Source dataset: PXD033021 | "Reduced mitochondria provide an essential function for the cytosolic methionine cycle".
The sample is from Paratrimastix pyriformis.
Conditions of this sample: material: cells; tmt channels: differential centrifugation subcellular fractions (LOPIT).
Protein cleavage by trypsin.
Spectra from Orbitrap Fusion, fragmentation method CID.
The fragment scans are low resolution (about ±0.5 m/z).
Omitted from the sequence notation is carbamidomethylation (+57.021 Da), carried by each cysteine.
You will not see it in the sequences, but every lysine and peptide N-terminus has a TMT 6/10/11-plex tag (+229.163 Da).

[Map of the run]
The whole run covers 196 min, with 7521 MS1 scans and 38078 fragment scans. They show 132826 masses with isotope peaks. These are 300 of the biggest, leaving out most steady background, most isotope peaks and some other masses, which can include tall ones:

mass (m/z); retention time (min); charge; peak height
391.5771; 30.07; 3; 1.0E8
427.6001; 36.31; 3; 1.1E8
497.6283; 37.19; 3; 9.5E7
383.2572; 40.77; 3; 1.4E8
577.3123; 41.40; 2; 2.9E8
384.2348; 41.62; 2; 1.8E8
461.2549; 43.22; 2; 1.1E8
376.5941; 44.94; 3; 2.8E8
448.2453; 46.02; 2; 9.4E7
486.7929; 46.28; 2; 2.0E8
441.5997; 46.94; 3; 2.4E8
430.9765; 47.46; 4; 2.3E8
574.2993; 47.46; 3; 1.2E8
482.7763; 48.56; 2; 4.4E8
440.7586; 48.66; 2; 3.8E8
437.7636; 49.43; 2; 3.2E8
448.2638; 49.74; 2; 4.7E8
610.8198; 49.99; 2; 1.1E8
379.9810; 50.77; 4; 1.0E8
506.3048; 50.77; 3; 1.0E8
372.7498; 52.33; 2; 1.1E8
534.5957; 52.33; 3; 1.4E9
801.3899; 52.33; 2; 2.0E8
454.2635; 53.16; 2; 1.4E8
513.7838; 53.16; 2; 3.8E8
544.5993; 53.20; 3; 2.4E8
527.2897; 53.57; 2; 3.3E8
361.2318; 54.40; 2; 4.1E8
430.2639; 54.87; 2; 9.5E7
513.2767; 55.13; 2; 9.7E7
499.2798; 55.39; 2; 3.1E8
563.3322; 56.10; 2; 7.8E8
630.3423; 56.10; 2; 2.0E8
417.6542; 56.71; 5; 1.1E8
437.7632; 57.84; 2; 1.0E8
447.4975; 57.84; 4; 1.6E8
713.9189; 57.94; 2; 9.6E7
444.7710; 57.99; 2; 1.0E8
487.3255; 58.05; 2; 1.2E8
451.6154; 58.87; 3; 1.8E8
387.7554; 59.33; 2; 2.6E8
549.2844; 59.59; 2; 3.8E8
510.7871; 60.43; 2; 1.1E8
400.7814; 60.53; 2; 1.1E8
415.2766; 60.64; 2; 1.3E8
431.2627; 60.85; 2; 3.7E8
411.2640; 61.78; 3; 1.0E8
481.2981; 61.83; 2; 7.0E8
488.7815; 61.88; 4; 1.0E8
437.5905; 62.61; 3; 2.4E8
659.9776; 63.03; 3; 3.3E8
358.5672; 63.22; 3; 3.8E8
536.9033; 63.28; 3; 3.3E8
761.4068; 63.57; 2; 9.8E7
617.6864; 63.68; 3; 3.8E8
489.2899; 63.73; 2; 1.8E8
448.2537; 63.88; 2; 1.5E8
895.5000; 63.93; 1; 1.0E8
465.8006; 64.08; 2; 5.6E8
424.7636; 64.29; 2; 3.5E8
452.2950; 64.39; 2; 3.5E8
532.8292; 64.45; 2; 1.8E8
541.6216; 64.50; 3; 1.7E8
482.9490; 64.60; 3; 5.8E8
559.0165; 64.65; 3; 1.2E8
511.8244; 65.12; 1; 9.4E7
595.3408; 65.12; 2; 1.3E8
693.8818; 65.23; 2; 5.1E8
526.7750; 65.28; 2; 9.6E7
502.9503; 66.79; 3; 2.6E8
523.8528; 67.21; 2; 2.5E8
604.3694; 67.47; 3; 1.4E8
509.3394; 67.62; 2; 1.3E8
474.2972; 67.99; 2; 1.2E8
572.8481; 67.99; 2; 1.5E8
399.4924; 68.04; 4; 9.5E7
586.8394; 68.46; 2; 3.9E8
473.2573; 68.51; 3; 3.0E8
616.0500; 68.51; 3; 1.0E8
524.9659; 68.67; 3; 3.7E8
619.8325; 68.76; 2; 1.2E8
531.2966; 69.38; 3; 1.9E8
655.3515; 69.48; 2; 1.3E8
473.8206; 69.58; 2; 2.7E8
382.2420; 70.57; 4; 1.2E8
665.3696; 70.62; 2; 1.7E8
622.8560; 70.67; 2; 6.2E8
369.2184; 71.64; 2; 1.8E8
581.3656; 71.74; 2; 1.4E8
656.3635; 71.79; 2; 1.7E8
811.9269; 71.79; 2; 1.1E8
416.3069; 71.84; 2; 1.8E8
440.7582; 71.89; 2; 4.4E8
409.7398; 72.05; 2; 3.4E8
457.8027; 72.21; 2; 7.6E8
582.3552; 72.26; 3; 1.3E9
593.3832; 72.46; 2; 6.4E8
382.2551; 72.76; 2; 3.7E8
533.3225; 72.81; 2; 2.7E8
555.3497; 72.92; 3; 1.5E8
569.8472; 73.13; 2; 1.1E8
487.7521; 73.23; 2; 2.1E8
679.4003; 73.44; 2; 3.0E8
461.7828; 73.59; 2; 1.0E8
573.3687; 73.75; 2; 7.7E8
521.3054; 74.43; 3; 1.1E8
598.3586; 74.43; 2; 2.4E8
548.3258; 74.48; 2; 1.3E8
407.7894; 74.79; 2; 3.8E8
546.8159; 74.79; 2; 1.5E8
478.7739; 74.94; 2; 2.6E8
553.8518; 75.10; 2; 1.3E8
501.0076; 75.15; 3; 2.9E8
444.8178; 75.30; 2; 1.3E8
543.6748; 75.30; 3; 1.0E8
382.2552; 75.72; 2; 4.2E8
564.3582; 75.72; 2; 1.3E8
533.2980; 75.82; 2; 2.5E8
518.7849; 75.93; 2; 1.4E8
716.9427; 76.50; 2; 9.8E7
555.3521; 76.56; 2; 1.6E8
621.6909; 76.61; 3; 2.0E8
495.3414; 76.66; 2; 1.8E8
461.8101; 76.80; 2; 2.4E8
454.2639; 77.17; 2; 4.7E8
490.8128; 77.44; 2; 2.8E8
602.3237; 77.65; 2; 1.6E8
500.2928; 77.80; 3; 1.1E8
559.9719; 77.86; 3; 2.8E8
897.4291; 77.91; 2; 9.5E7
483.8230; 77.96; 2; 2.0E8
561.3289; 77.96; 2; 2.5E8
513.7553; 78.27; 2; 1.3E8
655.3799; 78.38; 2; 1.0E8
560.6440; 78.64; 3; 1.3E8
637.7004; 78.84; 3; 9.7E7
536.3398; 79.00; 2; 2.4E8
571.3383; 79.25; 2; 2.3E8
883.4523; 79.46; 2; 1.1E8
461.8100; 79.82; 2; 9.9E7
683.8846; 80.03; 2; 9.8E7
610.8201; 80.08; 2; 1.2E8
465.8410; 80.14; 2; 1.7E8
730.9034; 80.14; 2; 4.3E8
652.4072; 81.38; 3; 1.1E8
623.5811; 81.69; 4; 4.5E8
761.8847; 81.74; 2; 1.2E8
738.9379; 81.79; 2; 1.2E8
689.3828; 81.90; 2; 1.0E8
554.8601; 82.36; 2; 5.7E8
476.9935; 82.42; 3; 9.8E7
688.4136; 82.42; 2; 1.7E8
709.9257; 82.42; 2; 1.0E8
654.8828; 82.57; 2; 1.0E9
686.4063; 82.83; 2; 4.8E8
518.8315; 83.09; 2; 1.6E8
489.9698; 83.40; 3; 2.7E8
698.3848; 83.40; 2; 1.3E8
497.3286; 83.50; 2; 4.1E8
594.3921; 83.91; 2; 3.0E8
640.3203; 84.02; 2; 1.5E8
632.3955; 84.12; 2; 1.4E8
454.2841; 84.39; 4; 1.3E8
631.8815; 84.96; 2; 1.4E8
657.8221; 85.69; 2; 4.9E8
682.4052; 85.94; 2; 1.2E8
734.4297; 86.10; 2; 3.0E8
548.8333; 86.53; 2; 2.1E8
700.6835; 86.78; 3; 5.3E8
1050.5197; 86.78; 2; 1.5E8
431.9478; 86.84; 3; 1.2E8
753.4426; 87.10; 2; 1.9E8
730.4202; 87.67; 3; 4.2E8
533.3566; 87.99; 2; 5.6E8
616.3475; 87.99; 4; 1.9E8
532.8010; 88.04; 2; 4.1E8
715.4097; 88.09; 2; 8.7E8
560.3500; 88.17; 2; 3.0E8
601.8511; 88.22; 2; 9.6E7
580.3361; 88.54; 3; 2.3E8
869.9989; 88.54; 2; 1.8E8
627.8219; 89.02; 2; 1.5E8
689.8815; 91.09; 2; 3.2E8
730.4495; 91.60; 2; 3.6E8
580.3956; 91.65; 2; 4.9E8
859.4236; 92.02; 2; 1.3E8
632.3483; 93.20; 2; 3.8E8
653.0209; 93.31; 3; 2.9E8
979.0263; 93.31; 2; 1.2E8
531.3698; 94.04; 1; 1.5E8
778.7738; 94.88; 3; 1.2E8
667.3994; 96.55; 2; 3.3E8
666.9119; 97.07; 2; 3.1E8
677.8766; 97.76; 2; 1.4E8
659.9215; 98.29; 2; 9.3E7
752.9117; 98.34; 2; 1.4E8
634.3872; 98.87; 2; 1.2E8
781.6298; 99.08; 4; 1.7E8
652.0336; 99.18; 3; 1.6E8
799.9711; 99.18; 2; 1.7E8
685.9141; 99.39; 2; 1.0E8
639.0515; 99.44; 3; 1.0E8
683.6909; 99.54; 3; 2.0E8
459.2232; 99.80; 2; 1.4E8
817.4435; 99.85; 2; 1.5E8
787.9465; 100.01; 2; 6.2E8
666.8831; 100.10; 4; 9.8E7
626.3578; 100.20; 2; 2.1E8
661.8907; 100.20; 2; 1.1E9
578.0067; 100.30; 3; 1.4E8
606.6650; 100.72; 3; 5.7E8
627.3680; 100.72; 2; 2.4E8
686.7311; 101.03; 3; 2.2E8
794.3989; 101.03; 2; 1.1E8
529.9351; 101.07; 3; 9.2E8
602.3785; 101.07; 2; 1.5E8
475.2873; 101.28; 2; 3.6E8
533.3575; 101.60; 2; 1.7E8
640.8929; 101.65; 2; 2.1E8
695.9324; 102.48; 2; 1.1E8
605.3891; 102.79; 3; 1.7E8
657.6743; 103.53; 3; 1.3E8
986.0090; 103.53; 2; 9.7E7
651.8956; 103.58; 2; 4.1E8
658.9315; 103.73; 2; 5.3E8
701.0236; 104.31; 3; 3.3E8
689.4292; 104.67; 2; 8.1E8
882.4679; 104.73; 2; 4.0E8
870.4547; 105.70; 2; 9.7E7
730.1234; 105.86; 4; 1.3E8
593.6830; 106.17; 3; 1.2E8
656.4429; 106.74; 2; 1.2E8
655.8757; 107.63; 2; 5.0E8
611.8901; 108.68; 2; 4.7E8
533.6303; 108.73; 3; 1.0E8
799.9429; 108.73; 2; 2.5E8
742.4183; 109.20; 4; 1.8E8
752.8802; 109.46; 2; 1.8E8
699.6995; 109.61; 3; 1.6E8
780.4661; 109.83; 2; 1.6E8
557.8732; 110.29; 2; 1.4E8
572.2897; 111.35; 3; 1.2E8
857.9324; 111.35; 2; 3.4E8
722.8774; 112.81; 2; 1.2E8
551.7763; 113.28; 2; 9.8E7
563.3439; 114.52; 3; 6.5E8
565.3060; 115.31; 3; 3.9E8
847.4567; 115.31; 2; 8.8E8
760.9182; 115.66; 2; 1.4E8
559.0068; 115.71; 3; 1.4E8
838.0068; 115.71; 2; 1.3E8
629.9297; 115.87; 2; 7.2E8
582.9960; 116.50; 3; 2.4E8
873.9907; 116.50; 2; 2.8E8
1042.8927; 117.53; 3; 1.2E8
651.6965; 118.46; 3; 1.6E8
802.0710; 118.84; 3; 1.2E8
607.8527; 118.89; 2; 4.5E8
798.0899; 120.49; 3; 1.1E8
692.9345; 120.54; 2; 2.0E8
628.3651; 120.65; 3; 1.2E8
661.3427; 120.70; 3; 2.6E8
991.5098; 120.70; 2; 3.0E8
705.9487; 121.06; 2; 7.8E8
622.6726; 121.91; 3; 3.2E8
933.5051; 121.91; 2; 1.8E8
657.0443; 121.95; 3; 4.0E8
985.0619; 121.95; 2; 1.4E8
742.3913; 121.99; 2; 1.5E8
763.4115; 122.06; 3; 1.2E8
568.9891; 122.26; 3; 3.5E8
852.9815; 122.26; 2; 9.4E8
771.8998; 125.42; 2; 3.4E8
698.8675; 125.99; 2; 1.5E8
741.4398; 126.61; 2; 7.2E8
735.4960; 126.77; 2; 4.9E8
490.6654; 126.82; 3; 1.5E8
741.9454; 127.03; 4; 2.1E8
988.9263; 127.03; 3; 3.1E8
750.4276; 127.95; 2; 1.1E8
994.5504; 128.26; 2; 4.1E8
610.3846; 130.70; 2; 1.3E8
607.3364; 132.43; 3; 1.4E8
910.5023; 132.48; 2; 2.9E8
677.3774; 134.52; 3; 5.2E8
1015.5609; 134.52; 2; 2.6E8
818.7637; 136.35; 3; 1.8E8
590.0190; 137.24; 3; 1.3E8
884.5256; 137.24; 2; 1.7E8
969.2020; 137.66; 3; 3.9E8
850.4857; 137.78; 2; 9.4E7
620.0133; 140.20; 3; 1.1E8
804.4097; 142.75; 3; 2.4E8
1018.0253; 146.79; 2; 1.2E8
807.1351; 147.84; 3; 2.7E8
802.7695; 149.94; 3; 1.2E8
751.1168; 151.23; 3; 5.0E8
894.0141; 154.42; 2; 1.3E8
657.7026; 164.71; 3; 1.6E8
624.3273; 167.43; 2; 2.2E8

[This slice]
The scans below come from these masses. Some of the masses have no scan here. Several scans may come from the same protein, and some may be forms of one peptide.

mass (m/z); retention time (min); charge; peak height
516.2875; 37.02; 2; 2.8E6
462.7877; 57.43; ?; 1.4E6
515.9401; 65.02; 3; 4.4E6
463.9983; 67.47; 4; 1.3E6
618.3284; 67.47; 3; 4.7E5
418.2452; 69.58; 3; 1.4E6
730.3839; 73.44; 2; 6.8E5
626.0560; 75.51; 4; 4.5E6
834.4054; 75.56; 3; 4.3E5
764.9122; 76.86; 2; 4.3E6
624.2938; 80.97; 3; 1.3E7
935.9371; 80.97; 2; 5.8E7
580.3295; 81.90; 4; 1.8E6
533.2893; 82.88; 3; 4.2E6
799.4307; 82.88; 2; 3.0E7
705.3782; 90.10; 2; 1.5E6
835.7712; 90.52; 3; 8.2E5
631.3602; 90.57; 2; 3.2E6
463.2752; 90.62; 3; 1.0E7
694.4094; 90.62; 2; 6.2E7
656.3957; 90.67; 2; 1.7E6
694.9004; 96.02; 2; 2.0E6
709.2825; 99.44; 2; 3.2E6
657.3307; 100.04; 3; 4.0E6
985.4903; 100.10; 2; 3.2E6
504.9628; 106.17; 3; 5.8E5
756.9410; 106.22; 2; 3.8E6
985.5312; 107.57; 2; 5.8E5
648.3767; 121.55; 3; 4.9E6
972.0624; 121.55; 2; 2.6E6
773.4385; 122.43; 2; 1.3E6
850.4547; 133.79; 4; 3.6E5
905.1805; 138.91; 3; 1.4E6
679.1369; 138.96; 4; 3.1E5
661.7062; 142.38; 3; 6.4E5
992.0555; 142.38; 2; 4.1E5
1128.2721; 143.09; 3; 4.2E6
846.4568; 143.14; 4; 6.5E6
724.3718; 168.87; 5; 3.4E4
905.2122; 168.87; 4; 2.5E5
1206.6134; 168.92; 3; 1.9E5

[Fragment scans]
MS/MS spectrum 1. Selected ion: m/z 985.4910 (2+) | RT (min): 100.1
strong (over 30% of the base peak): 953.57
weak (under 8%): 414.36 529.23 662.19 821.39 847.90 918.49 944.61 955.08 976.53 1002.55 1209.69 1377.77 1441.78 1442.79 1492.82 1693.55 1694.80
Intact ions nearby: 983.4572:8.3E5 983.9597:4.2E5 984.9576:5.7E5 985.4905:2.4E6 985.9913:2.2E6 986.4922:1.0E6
Peak assignments:
529.23: b3
1441.78: y12
1377.77: b10-H2O
976.53: precursor-H2O^2+
821.39: b5
1209.69: b8
1442.79: y12 iso1
414.36: b2
Interpretation: ALDYEM(ox)LQVSEEAAR (prob. 90%)
Source protein: Ribonuclease TUDOR 1 (PAPYR_394, A0ABQ8UVL2)

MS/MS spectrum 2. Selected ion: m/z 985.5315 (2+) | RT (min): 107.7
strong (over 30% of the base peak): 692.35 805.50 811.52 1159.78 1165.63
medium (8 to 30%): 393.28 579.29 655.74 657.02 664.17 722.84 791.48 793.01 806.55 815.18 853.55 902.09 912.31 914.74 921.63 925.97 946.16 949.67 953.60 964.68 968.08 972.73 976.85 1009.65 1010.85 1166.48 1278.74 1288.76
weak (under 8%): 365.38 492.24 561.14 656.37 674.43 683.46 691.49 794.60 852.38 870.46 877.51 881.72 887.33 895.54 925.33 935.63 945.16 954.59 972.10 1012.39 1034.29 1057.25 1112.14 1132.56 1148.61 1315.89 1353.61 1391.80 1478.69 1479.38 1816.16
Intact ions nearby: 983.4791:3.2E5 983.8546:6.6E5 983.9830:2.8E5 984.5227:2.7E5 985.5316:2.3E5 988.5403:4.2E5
Peak assignments:
1165.63: y11
811.52: y7
805.50: b5
692.35: b4
1159.78: b9
579.29: b3
1278.74: y12
1166.48: y11 iso1
806.55: b5 iso1
664.17: y6-H2O or a4
722.84: b11^2+
1288.76: b10
393.28: b1
976.85: precursor-H2O^2+
1148.61: y11-NH3
674.43: b4-H2O
561.14: b3-H2O
365.38: a1
1391.80: y13
1478.69: y14
492.24: b2
Interpretation: YVSLLPAADERPGQPQ (prob. 99%)
Source protein: Ribonuclease TUDOR 1 (PAPYR_394, A0ABQ8UVL2)

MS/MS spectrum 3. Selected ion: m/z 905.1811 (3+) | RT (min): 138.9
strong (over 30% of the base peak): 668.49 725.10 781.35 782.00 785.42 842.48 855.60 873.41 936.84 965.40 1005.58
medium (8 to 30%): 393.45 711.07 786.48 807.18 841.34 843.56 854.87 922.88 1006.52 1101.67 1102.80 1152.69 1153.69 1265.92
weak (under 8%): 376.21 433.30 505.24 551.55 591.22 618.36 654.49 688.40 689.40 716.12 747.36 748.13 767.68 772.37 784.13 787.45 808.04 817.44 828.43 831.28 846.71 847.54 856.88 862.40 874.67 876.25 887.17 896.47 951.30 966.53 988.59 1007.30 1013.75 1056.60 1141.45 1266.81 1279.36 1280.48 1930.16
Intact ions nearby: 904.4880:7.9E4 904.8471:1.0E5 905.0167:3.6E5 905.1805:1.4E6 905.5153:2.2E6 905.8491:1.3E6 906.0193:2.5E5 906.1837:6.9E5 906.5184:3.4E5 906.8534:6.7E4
Peak assignments:
965.40: b15^2+
785.42: y6
842.48: y7
725.10: b11^2+
936.84: b14^2+
668.49: b10^2+
781.35: b12^2+
1005.58: y8
786.48: y6 iso1
843.56: y7 iso1
1101.67: b8
1152.69: y9
1102.80: b8 iso1
1006.52: y8 iso1
807.18: y13^2+
1265.92: y10
1153.69: y9 iso1
393.45: y6^2+
1266.81: y10 iso1
688.40: y5
874.67: b6
1013.75: b16^2+
376.21: y1
505.24: b2
1141.45: b19^2+
716.12: b11-H2O^2+
618.36: b3
433.30: y2
817.44: b5
Interpretation: QFLQAGNLPHLLFYGPPGTGK (prob. 99%)
Source protein: Replication factor C subunit 4 (PAPYR_287, A0ABQ8UX50)

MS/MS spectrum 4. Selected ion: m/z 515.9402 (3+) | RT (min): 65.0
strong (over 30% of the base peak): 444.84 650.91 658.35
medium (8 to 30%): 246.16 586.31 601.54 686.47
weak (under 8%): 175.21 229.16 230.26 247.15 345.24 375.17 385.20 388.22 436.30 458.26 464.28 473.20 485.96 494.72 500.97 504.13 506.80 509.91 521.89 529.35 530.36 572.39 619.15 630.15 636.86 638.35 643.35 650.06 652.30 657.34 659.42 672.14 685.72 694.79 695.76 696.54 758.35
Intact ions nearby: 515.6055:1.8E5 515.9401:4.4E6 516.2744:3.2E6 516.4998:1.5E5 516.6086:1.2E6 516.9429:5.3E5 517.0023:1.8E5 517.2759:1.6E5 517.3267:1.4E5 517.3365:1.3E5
Peak assignments:
444.84: y7^2+
650.91: b9^2+
658.35: b4
246.16: y2
601.54: y10^2+
586.31: b8^2+
686.47: b10^2+
529.35: b3
504.13: y4
619.15: y5
345.24: b1
659.42: b4 iso1
175.21: y1
464.28: b6^2+
458.26: b2
375.17: y3
521.89: b7^2+
530.36: b3 iso1
Interpretation: DIAELRDEEAR (prob. 99%)
Source protein: Ribonuclease TUDOR 1 (PAPYR_394, A0ABQ8UVL2)

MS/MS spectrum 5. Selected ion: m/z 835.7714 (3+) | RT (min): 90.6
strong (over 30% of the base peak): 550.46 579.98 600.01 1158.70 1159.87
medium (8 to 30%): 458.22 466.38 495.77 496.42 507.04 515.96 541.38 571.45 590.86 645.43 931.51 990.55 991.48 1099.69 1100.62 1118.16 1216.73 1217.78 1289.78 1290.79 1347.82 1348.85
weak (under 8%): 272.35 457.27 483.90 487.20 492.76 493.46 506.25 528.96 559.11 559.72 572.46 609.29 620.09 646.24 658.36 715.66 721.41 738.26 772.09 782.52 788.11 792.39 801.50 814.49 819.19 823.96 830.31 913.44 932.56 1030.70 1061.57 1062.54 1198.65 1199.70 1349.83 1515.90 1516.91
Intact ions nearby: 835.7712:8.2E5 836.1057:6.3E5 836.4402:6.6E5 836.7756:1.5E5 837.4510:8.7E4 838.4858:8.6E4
Peak assignments:
1158.70: y11
579.98: y11^2+
1347.82: b11
1099.69: b9-H2O
495.77: y9^2+
990.55: y9
1100.62: b9-H2O iso1
645.43: y12^2+
1348.85: b11 iso1
991.48: y9 iso1
1289.78: y12
466.38: b7^2+
515.96: b8^2+
1290.79: y12 iso1
571.45: b3
931.51: b7
1216.73: b10
1217.78: b10 iso1
1030.70: b8
792.39: y7
658.36: b4
506.25: y4
1198.65: b10-H2O
932.56: b7 iso1
1061.57: y10
1199.70: b10-H2O iso1
1062.54: y10 iso1
721.41: y6
1516.91: b13 iso1
1515.90: b13
272.35: y2
572.46: b3 iso1
788.11: y15^2+
Interpretation: EVISGDTVSVMPAPTATNPHPR (prob. 99%)
Source protein: Ribonuclease TUDOR 1 (PAPYR_394, A0ABQ8UVL2)

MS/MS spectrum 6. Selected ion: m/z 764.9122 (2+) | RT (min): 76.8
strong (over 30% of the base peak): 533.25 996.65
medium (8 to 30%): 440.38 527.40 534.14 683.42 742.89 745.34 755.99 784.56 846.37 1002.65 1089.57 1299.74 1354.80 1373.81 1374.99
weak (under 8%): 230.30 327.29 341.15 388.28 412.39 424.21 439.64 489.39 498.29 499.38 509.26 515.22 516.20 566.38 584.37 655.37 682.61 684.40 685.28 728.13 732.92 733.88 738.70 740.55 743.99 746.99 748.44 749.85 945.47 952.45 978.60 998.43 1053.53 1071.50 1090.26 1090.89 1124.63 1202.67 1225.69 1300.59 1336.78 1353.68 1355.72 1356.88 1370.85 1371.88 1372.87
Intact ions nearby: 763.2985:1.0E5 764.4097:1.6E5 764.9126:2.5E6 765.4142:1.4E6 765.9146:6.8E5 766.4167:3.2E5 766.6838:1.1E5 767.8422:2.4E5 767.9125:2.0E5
Peak assignments:
533.25: y5
996.65: b8
784.56: b6
683.42: b5
755.99: precursor-H2O^2+
1089.57: y11
1002.65: y10
745.34: y7
527.40: b3
440.38: b2
846.37: y8
1354.80: b12
534.14: y5 iso1
584.37: b4
412.39: a2
655.37: a5
1124.63: b10
1202.67: y12
945.47: y9
515.22: y5-H2O
499.38: a3
509.26: b3-H2O
1225.69: b11
388.28: y3-NH3
1053.53: b9
978.60: b8-H2O
1355.72: b12 iso1
684.40: b5 iso1
1336.78: b12-H2O
327.29: b1
566.38: b4-H2O
Interpretation: PLSGVTPDGATER (prob. 99%)
Source protein: Ribonuclease TUDOR 1 (PAPYR_394, A0ABQ8UVL2)

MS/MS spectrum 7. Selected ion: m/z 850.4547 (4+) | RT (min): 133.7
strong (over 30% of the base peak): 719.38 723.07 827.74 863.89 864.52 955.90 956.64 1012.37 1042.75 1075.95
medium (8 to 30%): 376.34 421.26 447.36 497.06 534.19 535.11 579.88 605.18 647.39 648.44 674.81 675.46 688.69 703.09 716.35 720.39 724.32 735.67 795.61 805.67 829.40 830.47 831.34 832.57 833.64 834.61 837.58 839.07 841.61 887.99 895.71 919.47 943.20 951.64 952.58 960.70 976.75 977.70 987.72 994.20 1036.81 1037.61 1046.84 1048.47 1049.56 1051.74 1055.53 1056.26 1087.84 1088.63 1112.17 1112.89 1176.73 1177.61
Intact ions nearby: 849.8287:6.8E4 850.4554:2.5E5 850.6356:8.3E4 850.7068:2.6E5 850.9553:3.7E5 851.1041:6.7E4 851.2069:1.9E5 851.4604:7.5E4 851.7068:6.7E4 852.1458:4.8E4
Peak assignments:
863.89: b14^2+
723.07: b11^2+
719.38: y6
1012.37: b17^2+
919.47: y8
832.57: y7
534.19: y4
1056.26: y19^2+
1176.73: y10
421.26: y3
605.18: y5
805.67: b5
1048.47: y9
976.75: b16^2+
720.39: y6 iso1
1177.61: y10 iso1
1055.53: b18^2+
1049.56: y9 iso1
833.64: y7 iso1
Interpretation: YVSLLPAADERPGQPQASLQESLNAIM(ox)VR (prob. 99%)
Source protein: Ribonuclease TUDOR 1 (PAPYR_394, A0ABQ8UVL2)

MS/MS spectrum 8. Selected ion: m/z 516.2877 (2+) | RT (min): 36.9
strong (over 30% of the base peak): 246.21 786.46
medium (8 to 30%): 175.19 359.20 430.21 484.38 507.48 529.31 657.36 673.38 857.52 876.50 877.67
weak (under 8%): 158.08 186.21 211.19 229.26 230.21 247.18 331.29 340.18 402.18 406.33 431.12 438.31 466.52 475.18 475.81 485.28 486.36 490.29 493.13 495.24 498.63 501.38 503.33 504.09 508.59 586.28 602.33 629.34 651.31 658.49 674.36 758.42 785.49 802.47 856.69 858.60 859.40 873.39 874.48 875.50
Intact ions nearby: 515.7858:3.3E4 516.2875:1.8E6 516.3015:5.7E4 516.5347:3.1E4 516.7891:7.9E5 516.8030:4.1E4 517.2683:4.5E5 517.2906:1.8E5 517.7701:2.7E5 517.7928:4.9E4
Peak assignments:
786.46: b6
246.21: y2
507.48: precursor-H2O^2+
657.36: b5
673.38: y7
857.52: b7
529.31: b3
430.21: b2
359.20: b1
175.19: y1
586.28: b4
758.42: a6
602.33: y6
503.33: y5
331.29: a1
501.38: a3
158.08: y1-NH3
629.34: a5
658.49: b5 iso1
674.36: y7 iso1
431.12: b2 iso1
858.60: b7 iso1
Interpretation: EAVGAEAR (prob. 95%)
Source protein: Ribonuclease TUDOR 1 (PAPYR_394, A0ABQ8UVL2)

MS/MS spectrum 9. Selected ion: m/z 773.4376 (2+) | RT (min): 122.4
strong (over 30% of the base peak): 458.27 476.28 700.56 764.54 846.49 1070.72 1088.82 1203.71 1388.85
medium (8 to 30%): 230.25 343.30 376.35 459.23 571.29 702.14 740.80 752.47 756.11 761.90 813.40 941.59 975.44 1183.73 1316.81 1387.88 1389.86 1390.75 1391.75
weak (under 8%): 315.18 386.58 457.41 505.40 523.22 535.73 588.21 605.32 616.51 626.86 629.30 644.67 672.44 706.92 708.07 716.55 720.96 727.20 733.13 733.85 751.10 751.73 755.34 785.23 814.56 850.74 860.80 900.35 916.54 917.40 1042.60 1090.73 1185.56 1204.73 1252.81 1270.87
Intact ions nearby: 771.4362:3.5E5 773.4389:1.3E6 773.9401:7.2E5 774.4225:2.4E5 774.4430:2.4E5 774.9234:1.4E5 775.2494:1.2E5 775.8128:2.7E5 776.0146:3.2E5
Peak assignments:
1088.82: y9
458.27: b2
700.56: b4
1070.72: b7
764.54: precursor-H2O^2+
846.49: y7
1203.71: y10
476.28: y4
941.59: b6
813.40: b5
1183.73: b8
975.44: y8
343.30: b1
571.29: b3
459.23: b2 iso1
1270.87: b9
672.44: a4
1042.60: a7
315.18: a1
605.32: y5
1252.81: b9-H2O
1204.73: y10 iso1
1185.56: y10-H2O
588.21: y5-NH3
814.56: b5 iso1
Interpretation: LDLELQELSTR (prob. 99%)
Source protein: Dynein regulatory complex protein 10 (PAPYR_11157, A0ABQ8U687)

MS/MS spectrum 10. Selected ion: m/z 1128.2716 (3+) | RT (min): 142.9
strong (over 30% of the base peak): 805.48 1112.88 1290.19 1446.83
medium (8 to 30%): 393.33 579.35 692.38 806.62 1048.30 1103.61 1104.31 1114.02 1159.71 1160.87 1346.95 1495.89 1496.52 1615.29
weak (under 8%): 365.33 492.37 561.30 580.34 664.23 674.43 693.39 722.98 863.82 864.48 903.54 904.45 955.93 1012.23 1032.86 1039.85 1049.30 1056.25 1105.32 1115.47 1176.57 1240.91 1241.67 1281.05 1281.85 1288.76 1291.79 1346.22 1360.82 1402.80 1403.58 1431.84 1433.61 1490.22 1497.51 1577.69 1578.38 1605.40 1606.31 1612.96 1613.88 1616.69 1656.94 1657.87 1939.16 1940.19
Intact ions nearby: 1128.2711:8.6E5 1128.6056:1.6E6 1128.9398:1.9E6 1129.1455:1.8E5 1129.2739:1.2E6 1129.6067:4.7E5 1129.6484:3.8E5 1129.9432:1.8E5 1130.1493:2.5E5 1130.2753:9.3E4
Against scan 7, the neutral mass is about 16.00 Da lighter. The peaks in common include scan 7's b5, b11^2+ and b17^2+. Shifted by that mass, divided by the ion's charge: that scan's y8 to 903.54, y19^2+ to 1048.30.
Peak assignments:
1112.88: y20^2+
805.48: b5
1159.71: b9
692.38: b4
1048.30: y19^2+
579.35: b3
806.62: b5 iso1
1160.87: b9 iso1
1495.89: y28^2+
393.33: b1
1346.22: y25^2+
674.43: b4-H2O
903.54: y8
492.37: b2
561.30: b3-H2O
693.39: b4 iso1
1656.94: y15
1940.19: y18 iso1
722.98: b11^2+
1240.91: b21^2+
1657.87: y15 iso1
904.45: y8 iso1
580.34: b3 iso1
1431.84: y13
1939.16: y18
1402.80: y26^2+
1288.76: b10
1012.23: b17^2+
1360.82: y12
365.33: a1
Interpretation: YVSLLPAADERPGQPQASLQESLNAIMVR (prob. 99%)
Source protein: Ribonuclease TUDOR 1 (PAPYR_394, A0ABQ8UVL2)

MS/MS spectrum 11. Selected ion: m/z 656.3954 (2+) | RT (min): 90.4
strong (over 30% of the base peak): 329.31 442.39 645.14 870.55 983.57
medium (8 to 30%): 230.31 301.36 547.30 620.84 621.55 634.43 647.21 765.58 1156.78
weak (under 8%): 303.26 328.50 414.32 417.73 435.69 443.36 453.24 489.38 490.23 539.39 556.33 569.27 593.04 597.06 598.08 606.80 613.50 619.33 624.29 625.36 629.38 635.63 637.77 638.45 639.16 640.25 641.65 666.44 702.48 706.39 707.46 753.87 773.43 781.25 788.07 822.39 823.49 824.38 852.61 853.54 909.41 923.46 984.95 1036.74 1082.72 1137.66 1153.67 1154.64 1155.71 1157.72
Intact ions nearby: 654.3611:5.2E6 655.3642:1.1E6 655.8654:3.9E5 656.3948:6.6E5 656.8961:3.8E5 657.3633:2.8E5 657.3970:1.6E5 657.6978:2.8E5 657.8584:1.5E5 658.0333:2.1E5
Peak assignments:
870.55: y8
442.39: b2
983.57: y9
329.31: b1
547.30: y5
301.36: a1
765.58: b5
647.21: precursor-H2O^2+
414.32: a2
773.43: y7
1036.74: b8
1137.66: b9
539.39: b3
Interpretation: VLPPESALTR (prob. 99%)
Source protein: Replication factor C subunit 4 (PAPYR_287, A0ABQ8UX50)

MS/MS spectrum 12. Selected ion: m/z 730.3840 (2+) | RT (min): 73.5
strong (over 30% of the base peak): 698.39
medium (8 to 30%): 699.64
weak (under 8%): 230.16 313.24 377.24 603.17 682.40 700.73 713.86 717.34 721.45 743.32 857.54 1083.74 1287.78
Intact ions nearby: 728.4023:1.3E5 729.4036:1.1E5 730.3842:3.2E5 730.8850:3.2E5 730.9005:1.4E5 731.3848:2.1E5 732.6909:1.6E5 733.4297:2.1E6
Peak assignments:
1083.74: y10
721.45: precursor-H2O^2+
377.24: b1
682.40: b4-H2O
Interpretation: M(ox)PEPNAMVAVR (prob. 90%)
Source protein: Ribonuclease TUDOR 1 (PAPYR_394, A0ABQ8UVL2)

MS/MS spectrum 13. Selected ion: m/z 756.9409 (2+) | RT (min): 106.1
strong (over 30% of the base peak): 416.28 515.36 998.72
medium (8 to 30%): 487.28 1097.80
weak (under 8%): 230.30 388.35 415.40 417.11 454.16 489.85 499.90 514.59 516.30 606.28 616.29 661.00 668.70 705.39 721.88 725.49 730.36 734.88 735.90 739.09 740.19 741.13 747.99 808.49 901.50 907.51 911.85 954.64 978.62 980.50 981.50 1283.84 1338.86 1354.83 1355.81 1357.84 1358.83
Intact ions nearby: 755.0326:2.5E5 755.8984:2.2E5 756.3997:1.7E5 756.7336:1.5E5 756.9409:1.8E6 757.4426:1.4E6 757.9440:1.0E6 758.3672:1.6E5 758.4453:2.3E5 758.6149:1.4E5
Peak assignments:
998.72: y10
515.36: b2
416.28: b1
1097.80: y11
487.28: a2
388.35: a1
901.50: y9
747.99: precursor-H2O^2+
499.90: y10^2+
516.30: b2 iso1
808.49: b5
705.39: y7
978.62: b7
417.11: b1 iso1
1338.86: b11
Interpretation: WVPPVVASTTAR (prob. 99%)
Source protein: Ribonuclease TUDOR 1 (PAPYR_394, A0ABQ8UVL2)

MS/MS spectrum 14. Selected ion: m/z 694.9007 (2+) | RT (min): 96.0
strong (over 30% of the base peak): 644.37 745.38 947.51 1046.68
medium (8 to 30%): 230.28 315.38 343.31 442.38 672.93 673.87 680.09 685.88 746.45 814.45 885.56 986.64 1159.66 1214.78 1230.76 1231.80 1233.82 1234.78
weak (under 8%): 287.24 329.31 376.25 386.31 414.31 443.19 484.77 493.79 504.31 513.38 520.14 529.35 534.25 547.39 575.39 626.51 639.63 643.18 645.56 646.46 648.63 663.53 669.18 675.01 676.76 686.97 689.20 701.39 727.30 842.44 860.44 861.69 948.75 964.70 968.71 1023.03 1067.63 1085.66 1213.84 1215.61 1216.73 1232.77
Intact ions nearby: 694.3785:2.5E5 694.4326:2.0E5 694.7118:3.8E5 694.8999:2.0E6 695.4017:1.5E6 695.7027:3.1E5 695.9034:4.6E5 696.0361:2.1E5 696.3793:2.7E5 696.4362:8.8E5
Peak assignments:
745.38: y7
644.37: b4
1046.68: y10
947.51: y9
343.31: b1
685.88: precursor-H2O^2+
442.38: b2
1214.78: b10
814.45: b6
885.56: b7
315.38: a1
986.64: b8
746.45: y7 iso1
968.71: b8-H2O
701.39: b5
860.44: y8
529.35: b3
1067.63: b9-H2O
414.31: a2
645.56: b4 iso1
575.39: y5
1085.66: b9
443.19: b2 iso1
504.31: y4
1215.61: b10 iso1
626.51: b4-H2O
386.31: y3-NH3
287.24: y2-NH3
842.44: y8-H2O
Interpretation: LVSDGLATVQ(deam)R (prob. 99%)
Source protein: Ribonuclease TUDOR 1 (PAPYR_394, A0ABQ8UVL2)

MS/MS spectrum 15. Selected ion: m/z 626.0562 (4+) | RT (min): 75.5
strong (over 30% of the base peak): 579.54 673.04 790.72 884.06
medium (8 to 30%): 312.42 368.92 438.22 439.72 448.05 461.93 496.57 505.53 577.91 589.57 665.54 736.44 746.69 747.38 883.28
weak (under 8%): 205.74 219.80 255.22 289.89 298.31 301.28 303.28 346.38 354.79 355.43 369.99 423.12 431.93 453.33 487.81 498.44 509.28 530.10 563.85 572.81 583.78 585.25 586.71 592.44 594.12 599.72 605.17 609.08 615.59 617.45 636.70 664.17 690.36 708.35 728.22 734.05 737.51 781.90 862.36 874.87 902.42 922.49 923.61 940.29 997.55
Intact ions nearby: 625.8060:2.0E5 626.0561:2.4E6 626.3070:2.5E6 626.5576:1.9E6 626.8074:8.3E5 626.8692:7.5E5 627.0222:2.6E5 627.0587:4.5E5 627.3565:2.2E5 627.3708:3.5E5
Peak assignments:
579.54: y9^2+
790.72: y13^2+
673.04: b10^2+
312.42: b4^2+
665.54: y11^2+
368.92: b5^2+
883.28: y14^2+
461.93: b6^2+
505.53: b7^2+
746.69: y12^2+
736.44: b5
577.91: b8-H2O^2+
438.22: b2
589.57: y14^3+
940.29: y15^2+
737.51: b5 iso1
509.28: b3
303.28: y2
690.36: y5
615.59: b9^2+
Interpretation: AHANLWSYGDVRPDEEEQR (prob. 99%)
Source protein: Ribonuclease TUDOR 1 (PAPYR_394, A0ABQ8UVL2)

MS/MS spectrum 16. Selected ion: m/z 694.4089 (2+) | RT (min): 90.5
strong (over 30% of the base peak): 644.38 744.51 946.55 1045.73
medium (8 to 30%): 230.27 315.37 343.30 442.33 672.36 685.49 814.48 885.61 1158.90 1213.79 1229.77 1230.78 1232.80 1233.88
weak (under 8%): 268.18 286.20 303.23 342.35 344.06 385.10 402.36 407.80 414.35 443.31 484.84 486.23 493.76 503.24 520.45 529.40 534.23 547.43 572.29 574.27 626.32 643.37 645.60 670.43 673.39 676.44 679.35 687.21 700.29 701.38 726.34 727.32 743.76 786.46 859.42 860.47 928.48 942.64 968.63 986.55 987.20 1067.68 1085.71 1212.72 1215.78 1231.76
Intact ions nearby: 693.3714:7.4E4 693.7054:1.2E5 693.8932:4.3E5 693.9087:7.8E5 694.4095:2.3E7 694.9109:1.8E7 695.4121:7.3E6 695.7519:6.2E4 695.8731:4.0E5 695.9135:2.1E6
Relative to scan 14, this peptide measures about 0.98 Da lighter. Recurring here: that scan's b2, b3, b4, b5, b6, b7, b8 and b9.
Peak assignments:
744.51: y7
644.38: b4
1045.73: y10
946.55: y9
343.30: b1
685.49: precursor-H2O^2+
442.33: b2
885.61: b7
814.48: b6
1213.79: b10
315.37: a1
1067.68: b9-H2O
968.63: b8-H2O
701.38: b5
986.55: b8
859.42: y8
529.40: b3
1085.71: b9
574.27: y5
286.20: y2-NH3
414.35: a2
503.24: y4
626.32: b4-H2O
443.31: b2 iso1
303.23: y2
860.47: y8 iso1
Interpretation: LVSDGLATVQR (prob. 99%)
Source protein: Ribonuclease TUDOR 1 (PAPYR_394, A0ABQ8UVL2)

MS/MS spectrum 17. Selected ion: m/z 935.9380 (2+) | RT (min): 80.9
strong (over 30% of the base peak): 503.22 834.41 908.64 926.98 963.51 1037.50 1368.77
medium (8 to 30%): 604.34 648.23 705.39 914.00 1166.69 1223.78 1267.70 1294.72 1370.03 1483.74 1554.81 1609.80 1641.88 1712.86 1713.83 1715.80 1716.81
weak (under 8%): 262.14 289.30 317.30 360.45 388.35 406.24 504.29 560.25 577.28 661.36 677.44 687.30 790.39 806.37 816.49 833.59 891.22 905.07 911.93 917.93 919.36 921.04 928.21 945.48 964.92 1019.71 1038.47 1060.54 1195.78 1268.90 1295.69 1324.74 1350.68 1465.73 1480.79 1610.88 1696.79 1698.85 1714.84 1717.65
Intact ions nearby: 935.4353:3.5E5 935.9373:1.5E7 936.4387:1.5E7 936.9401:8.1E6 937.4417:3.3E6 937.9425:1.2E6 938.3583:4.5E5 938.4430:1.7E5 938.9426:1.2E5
Peak assignments:
908.64: y7
1368.77: y11
503.22: b3
963.51: b7
926.98: precursor-H2O^2+
834.41: b6
1037.50: y8
1294.72: b10
1609.80: b12
1267.70: y10
1223.78: b9
1166.69: y9
1483.74: y12
1554.81: y13
648.23: y5
705.39: b5
604.34: b4
577.28: y4
1480.79: b11
816.49: b6-H2O
1019.71: y8-H2O
317.30: b1
806.37: a6
388.35: b2
560.25: y4-NH3
1038.47: y8 iso1
1696.79: b13
945.48: b7-H2O
360.45: a2
504.29: b3 iso1
1350.68: y11-H2O
1295.69: b10 iso1
1610.88: b12 iso1
262.14: y2
687.30: b5-H2O
1465.73: y12-H2O
1268.90: y10 iso1
677.44: a5
289.30: a1
1060.54: b8
Interpretation: SADTTEEPYAWESR (prob. 99%)
Source protein: Ribonuclease TUDOR 1 (PAPYR_394, A0ABQ8UVL2)

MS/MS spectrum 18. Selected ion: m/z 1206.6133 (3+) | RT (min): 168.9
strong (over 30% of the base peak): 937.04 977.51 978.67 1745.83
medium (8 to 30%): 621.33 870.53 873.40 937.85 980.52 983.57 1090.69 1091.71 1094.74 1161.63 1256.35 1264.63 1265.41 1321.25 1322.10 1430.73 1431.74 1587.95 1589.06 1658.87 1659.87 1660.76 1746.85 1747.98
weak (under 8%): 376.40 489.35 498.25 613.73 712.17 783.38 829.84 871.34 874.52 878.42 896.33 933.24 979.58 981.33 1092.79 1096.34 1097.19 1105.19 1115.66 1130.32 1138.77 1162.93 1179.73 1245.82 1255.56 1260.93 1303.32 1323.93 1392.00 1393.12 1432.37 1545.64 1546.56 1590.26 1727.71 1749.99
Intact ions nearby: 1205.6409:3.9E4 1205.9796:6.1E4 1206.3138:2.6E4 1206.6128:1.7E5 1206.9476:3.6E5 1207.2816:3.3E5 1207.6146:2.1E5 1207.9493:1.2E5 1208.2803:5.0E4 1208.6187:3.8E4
Peak assignments:
977.51: y6
1745.83: b13
978.67: y6 iso1
937.04: y15^2+
1746.85: b13 iso1
1659.87: b12 iso1
980.52: y16^2+
1161.63: y8
1658.87: b12
1090.69: y7
1587.95: y12
873.40: b13^2+
1321.25: b22^2+
1430.73: b10
1264.63: b21^2+
1589.06: y12 iso1
1091.71: y7 iso1
1431.74: b10 iso1
1094.74: y18^2+
621.33: b3
1545.64: b11
1260.93: y9
1179.73: b19^2+
1105.19: b18-H2O^2+
1546.56: b11 iso1
1255.56: b21-H2O^2+
Interpretation: YIDYDTESDVDLSPSTPVMVALPEEFVK (prob. 90%)
Source protein: Ribonuclease TUDOR 1 (PAPYR_394, A0ABQ8UVL2)

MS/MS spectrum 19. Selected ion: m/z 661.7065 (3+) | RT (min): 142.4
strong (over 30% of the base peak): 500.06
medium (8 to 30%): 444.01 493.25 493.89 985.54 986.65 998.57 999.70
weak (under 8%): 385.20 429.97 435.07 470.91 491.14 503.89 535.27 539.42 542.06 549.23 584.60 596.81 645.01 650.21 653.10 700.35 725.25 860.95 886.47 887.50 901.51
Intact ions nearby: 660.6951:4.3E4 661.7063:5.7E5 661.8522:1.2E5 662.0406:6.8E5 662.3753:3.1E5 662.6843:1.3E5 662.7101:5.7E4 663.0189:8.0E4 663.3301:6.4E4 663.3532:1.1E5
Relative to scan 13, this peptide measures about 470.23 Da heavier. Recurring here: scan 13's y9, y10 and y10^2+. Shifted by that mass: scan 13's b1 to 886.47 (b5 here), b2 to 985.54 (b6 here).
Peak assignments:
500.06: y10^2+
985.54: b6
998.57: y10
493.25: b6^2+
444.01: b5^2+
886.47: b5
887.50: b5 iso1
700.35: b4
901.51: y9
535.27: y5
Interpretation: VWANWVPPVVASTTAR (prob. 90%)
Source protein: Ribonuclease TUDOR 1 (PAPYR_394, A0ABQ8UVL2)

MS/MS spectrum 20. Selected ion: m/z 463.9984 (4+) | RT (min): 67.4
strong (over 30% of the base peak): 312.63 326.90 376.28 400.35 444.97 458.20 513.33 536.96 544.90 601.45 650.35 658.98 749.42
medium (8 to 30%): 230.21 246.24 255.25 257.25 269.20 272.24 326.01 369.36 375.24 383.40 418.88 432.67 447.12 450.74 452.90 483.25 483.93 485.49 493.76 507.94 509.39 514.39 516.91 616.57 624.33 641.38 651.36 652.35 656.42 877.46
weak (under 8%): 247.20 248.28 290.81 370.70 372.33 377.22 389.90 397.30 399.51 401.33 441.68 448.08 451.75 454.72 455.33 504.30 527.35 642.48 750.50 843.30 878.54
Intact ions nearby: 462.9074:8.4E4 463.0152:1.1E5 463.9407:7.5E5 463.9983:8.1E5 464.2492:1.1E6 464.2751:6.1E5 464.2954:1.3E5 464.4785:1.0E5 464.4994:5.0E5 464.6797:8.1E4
Against scan 4, the neutral mass is about 307.17 Da heavier. The peaks in common include scan 4's y2, y3, y4, y7^2+ and y10^2+. Shifted by that mass: that scan's b1 to 652.35 (b4 here).
Peak assignments:
326.90: b4^2+
444.97: y7^2+
544.90: y9^2+
658.98: y11^2+
601.45: y10^2+
536.96: b12^3+
400.35: b2
383.40: b5^2+
269.20: b3^2+
418.88: b6^2+
246.24: y2
483.25: b7^2+
509.39: y8^2+ or a3
375.24: y3
485.49: y12^3+
652.35: b4
372.33: a2
401.33: b2 iso1
504.30: y4
Interpretation: GIHDIAELRDEEAR (prob. 99%)
Source protein: Ribonuclease TUDOR 1 (PAPYR_394, A0ABQ8UVL2)

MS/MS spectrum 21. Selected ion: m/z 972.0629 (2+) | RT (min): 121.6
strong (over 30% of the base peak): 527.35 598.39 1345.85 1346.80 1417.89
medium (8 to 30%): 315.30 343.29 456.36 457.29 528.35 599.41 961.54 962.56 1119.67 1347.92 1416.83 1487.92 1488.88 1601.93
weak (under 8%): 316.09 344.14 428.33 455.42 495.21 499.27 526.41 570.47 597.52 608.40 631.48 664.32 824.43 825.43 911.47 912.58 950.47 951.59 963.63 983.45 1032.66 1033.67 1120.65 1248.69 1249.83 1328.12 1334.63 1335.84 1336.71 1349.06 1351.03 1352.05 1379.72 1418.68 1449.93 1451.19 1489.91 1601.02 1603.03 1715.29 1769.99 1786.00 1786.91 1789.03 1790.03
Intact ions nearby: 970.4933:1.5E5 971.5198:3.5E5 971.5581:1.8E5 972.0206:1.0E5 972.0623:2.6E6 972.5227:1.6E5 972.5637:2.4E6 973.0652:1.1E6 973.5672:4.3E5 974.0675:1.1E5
Peak assignments:
1345.85: y13
598.39: b4
527.35: b3
456.36: b2
599.41: b4 iso1
343.29: b1
528.35: b3 iso1
1416.83: y14
1487.92: y15
457.29: b2 iso1
961.54: y9
1119.67: y11
315.30: a1
1120.65: y11 iso1
1601.02: y16
911.47: b7
664.32: y6
824.43: b6
1032.66: y10
570.47: a4
1449.93: b13
428.33: a2
1248.69: y12
1351.03: b12
Interpretation: LLAAPESAPTVAVYGVR (prob. 99%)
Source protein: Ribonuclease TUDOR 1 (PAPYR_394, A0ABQ8UVL2)

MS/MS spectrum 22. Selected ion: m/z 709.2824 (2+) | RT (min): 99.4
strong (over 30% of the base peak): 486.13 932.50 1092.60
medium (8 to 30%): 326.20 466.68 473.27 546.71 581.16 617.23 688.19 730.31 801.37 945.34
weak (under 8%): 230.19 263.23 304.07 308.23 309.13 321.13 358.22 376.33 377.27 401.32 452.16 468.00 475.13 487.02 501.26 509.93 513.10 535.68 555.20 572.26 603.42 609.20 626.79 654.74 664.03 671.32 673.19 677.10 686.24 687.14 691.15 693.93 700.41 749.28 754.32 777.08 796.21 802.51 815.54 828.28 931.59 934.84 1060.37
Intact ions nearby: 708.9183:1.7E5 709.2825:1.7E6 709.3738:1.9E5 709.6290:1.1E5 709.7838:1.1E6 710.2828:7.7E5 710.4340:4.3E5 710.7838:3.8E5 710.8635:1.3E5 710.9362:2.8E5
Peak assignments:
932.50: b6
486.13: y3
1092.60: b7
801.37: b5
617.23: y4
688.19: y5
326.20: y2
473.27: b2
945.34: y7
730.31: b4
700.41: precursor-H2O^2+
487.02: y3 iso1
1060.37: y8
358.22: b1
308.23: y2-H2O
802.51: b5 iso1
Interpretation: QDPCAMCCF (prob. 99%)
Source protein: Ribonuclease TUDOR 1 (PAPYR_394, A0ABQ8UVL2)

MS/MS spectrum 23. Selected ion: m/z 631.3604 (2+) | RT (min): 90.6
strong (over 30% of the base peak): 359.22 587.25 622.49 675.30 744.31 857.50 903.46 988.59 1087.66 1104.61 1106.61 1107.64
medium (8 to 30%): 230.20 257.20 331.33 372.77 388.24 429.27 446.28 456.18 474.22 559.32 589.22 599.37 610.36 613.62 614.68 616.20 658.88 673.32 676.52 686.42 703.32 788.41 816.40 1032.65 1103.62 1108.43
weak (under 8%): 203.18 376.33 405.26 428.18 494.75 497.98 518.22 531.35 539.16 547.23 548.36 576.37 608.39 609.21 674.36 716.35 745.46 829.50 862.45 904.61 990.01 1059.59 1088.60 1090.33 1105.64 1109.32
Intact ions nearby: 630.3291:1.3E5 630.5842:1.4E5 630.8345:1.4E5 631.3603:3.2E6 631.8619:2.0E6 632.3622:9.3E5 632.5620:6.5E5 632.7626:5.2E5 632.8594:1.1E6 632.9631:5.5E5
Peak assignments:
622.49: precursor-H2O^2+
857.50: b6
988.59: b7
903.46: y8
744.31: b5
1087.66: b8
359.22: b1
673.32: b4
331.33: a1
446.28: b2
559.32: b3
703.32: y6
816.40: y7
388.24: y3-NH3
589.22: y5
257.20: y2-NH3
686.42: y6-NH3
829.50: a6
405.26: y3
518.22: y4
904.61: y8 iso1
531.35: a3
1059.59: a8
716.35: a5
745.46: b5 iso1
1088.60: b8 iso1
428.18: b2-H2O
674.36: b4 iso1
Interpretation: ESLNAIMVR (prob. 99%)
Source protein: Ribonuclease TUDOR 1 (PAPYR_394, A0ABQ8UVL2)

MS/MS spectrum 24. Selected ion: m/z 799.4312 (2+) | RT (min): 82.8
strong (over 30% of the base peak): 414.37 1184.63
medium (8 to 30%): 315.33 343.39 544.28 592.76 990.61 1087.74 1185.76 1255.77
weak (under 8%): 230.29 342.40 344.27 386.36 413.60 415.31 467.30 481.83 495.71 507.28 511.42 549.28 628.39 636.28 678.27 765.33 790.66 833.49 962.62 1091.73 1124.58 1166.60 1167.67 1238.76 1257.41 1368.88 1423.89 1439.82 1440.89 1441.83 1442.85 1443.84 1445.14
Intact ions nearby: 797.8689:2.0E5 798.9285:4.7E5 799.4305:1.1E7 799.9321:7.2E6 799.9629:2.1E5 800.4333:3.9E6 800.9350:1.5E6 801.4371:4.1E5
Peak assignments:
1184.63: y10
414.37: b2
1255.77: y11
343.39: b1
1185.76: y10 iso1
1087.74: y9
592.76: y10^2+
544.28: y9^2+
315.33: a1
990.61: y8
386.36: a2
636.28: y5
507.28: y4
1091.73: b8
790.66: precursor-H2O^2+
962.62: b7
511.42: b3
495.71: y8^2+
1167.67: y10-NH3
342.40: y3-H2O
415.31: b2 iso1
1238.76: b9
833.49: b6
1166.60: y10-H2O
1423.89: b11
Interpretation: LAPPPQEEFQGR (prob. 99%)
Source protein: Ribonuclease TUDOR 1 (PAPYR_394, A0ABQ8UVL2)

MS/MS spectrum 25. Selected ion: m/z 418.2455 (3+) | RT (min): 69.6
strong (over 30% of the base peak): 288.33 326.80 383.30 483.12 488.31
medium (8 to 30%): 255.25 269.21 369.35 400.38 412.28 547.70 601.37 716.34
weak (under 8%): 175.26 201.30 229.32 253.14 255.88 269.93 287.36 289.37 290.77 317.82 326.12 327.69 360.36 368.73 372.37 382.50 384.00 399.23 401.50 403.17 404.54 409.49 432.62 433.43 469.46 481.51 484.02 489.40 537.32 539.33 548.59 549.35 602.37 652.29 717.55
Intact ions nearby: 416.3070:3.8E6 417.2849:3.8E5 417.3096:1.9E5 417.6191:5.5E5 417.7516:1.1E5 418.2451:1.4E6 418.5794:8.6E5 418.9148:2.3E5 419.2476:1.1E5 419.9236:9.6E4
Compared with scan 20, the neutral mass is about 600.25 Da lighter. Recurring here: that scan's b2, b3^2+, b4, b4^2+, b5^2+ and b7^2+.
Peak assignments:
326.80: b4^2+
488.31: y4
483.12: b7^2+
288.33: y2
383.30: b5^2+
269.21: b3^2+
400.38: b2
601.37: y5
716.34: y6
412.28: precursor-H2O^3+
537.32: b3
489.40: y4 iso1
175.26: y1
652.29: b4
372.37: a2
399.23: y3-H2O
602.37: y5 iso1
401.50: b2 iso1
Interpretation: GIHDIAELR (prob. 99%)
Source protein: Ribonuclease TUDOR 1 (PAPYR_394, A0ABQ8UVL2)

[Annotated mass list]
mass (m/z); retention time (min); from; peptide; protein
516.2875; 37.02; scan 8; EAVGAEAR; Ribonuclease TUDOR 1 (A0ABQ8UVL2)
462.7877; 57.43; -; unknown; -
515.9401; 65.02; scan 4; DIAELRDEEAR; Ribonuclease TUDOR 1 (A0ABQ8UVL2)
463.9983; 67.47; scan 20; GIHDIAELRDEEAR; Ribonuclease TUDOR 1 (A0ABQ8UVL2)
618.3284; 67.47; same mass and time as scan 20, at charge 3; GIHDIAELRDEEAR; Ribonuclease TUDOR 1 (A0ABQ8UVL2)
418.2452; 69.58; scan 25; GIHDIAELR; Ribonuclease TUDOR 1 (A0ABQ8UVL2)
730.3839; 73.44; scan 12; M(ox)PEPNAMVAVR; Ribonuclease TUDOR 1 (A0ABQ8UVL2)
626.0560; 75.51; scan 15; AHANLWSYGDVRPDEEEQR; Ribonuclease TUDOR 1 (A0ABQ8UVL2)
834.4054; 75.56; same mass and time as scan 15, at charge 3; AHANLWSYGDVRPDEEEQR; Ribonuclease TUDOR 1 (A0ABQ8UVL2)
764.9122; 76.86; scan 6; PLSGVTPDGATER; Ribonuclease TUDOR 1 (A0ABQ8UVL2)
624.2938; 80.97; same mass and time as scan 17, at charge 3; SADTTEEPYAWESR; Ribonuclease TUDOR 1 (A0ABQ8UVL2)
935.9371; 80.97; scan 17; SADTTEEPYAWESR; Ribonuclease TUDOR 1 (A0ABQ8UVL2)
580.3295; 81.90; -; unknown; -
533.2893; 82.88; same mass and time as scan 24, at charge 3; LAPPPQEEFQGR; Ribonuclease TUDOR 1 (A0ABQ8UVL2)
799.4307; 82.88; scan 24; LAPPPQEEFQGR; Ribonuclease TUDOR 1 (A0ABQ8UVL2)
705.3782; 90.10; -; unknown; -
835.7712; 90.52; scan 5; EVISGDTVSVMPAPTATNPHPR; Ribonuclease TUDOR 1 (A0ABQ8UVL2)
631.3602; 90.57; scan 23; ESLNAIMVR; Ribonuclease TUDOR 1 (A0ABQ8UVL2)
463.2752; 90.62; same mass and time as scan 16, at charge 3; LVSDGLATVQR; Ribonuclease TUDOR 1 (A0ABQ8UVL2)
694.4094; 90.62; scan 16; LVSDGLATVQR; Ribonuclease TUDOR 1 (A0ABQ8UVL2)
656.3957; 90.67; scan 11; VLPPESALTR; Replication factor C subunit 4 (A0ABQ8UX50)
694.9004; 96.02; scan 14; LVSDGLATVQ(deam)R; Ribonuclease TUDOR 1 (A0ABQ8UVL2)
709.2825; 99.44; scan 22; QDPCAMCCF; Ribonuclease TUDOR 1 (A0ABQ8UVL2)
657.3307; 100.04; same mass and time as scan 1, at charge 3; ALDYEM(ox)LQVSEEAAR; Ribonuclease TUDOR 1 (A0ABQ8UVL2)
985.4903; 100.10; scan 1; ALDYEM(ox)LQVSEEAAR; Ribonuclease TUDOR 1 (A0ABQ8UVL2)
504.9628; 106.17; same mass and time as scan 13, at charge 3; WVPPVVASTTAR; Ribonuclease TUDOR 1 (A0ABQ8UVL2)
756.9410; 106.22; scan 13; WVPPVVASTTAR; Ribonuclease TUDOR 1 (A0ABQ8UVL2)
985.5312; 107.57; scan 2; YVSLLPAADERPGQPQ; Ribonuclease TUDOR 1 (A0ABQ8UVL2)
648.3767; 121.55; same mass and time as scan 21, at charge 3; LLAAPESAPTVAVYGVR; Ribonuclease TUDOR 1 (A0ABQ8UVL2)
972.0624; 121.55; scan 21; LLAAPESAPTVAVYGVR; Ribonuclease TUDOR 1 (A0ABQ8UVL2)
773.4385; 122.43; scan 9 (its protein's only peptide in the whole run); LDLELQELSTR; Dynein regulatory complex protein 10 (A0ABQ8U687) (rests on one peptide)
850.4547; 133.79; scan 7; YVSLLPAADERPGQPQASLQESLNAIM(ox)VR; Ribonuclease TUDOR 1 (A0ABQ8UVL2)
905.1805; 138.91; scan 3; QFLQAGNLPHLLFYGPPGTGK; Replication factor C subunit 4 (A0ABQ8UX50)
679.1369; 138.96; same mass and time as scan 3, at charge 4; QFLQAGNLPHLLFYGPPGTGK; Replication factor C subunit 4 (A0ABQ8UX50)
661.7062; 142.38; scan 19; VWANWVPPVVASTTAR; Ribonuclease TUDOR 1 (A0ABQ8UVL2)
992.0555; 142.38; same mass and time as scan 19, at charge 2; VWANWVPPVVASTTAR; Ribonuclease TUDOR 1 (A0ABQ8UVL2)
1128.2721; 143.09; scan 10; YVSLLPAADERPGQPQASLQESLNAIMVR; Ribonuclease TUDOR 1 (A0ABQ8UVL2)
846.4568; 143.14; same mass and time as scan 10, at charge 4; YVSLLPAADERPGQPQASLQESLNAIMVR; Ribonuclease TUDOR 1 (A0ABQ8UVL2)
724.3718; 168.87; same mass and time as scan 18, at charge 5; YIDYDTESDVDLSPSTPVMVALPEEFVK; Ribonuclease TUDOR 1 (A0ABQ8UVL2)
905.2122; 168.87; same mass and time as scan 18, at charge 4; YIDYDTESDVDLSPSTPVMVALPEEFVK; Ribonuclease TUDOR 1 (A0ABQ8UVL2)
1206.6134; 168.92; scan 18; YIDYDTESDVDLSPSTPVMVALPEEFVK; Ribonuclease TUDOR 1 (A0ABQ8UVL2)

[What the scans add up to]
- Scans 1, 2, 4, 5, 6, 7, 8, 10, 12, 13, 14, 15, 16, 17, 18, 19, 20, 21, 22, 23, 24 and 25: 20 peptides of Ribonuclease TUDOR 1 (PAPYR_394, A0ABQ8UVL2). These scans cover residues 46-59, 148-161, 208-215, 292-307, 316-337, 390-402, 431-441, 449-463, 696-712, 716-726, 748-784, 788-799, 827-855 and 888-906 of its 917 residues.
- Scans 3 and 11: 2 peptides of Replication factor C subunit 4 (PAPYR_287, A0ABQ8UX50). These scans cover residues 64-84 and 243-252 of its 487 residues.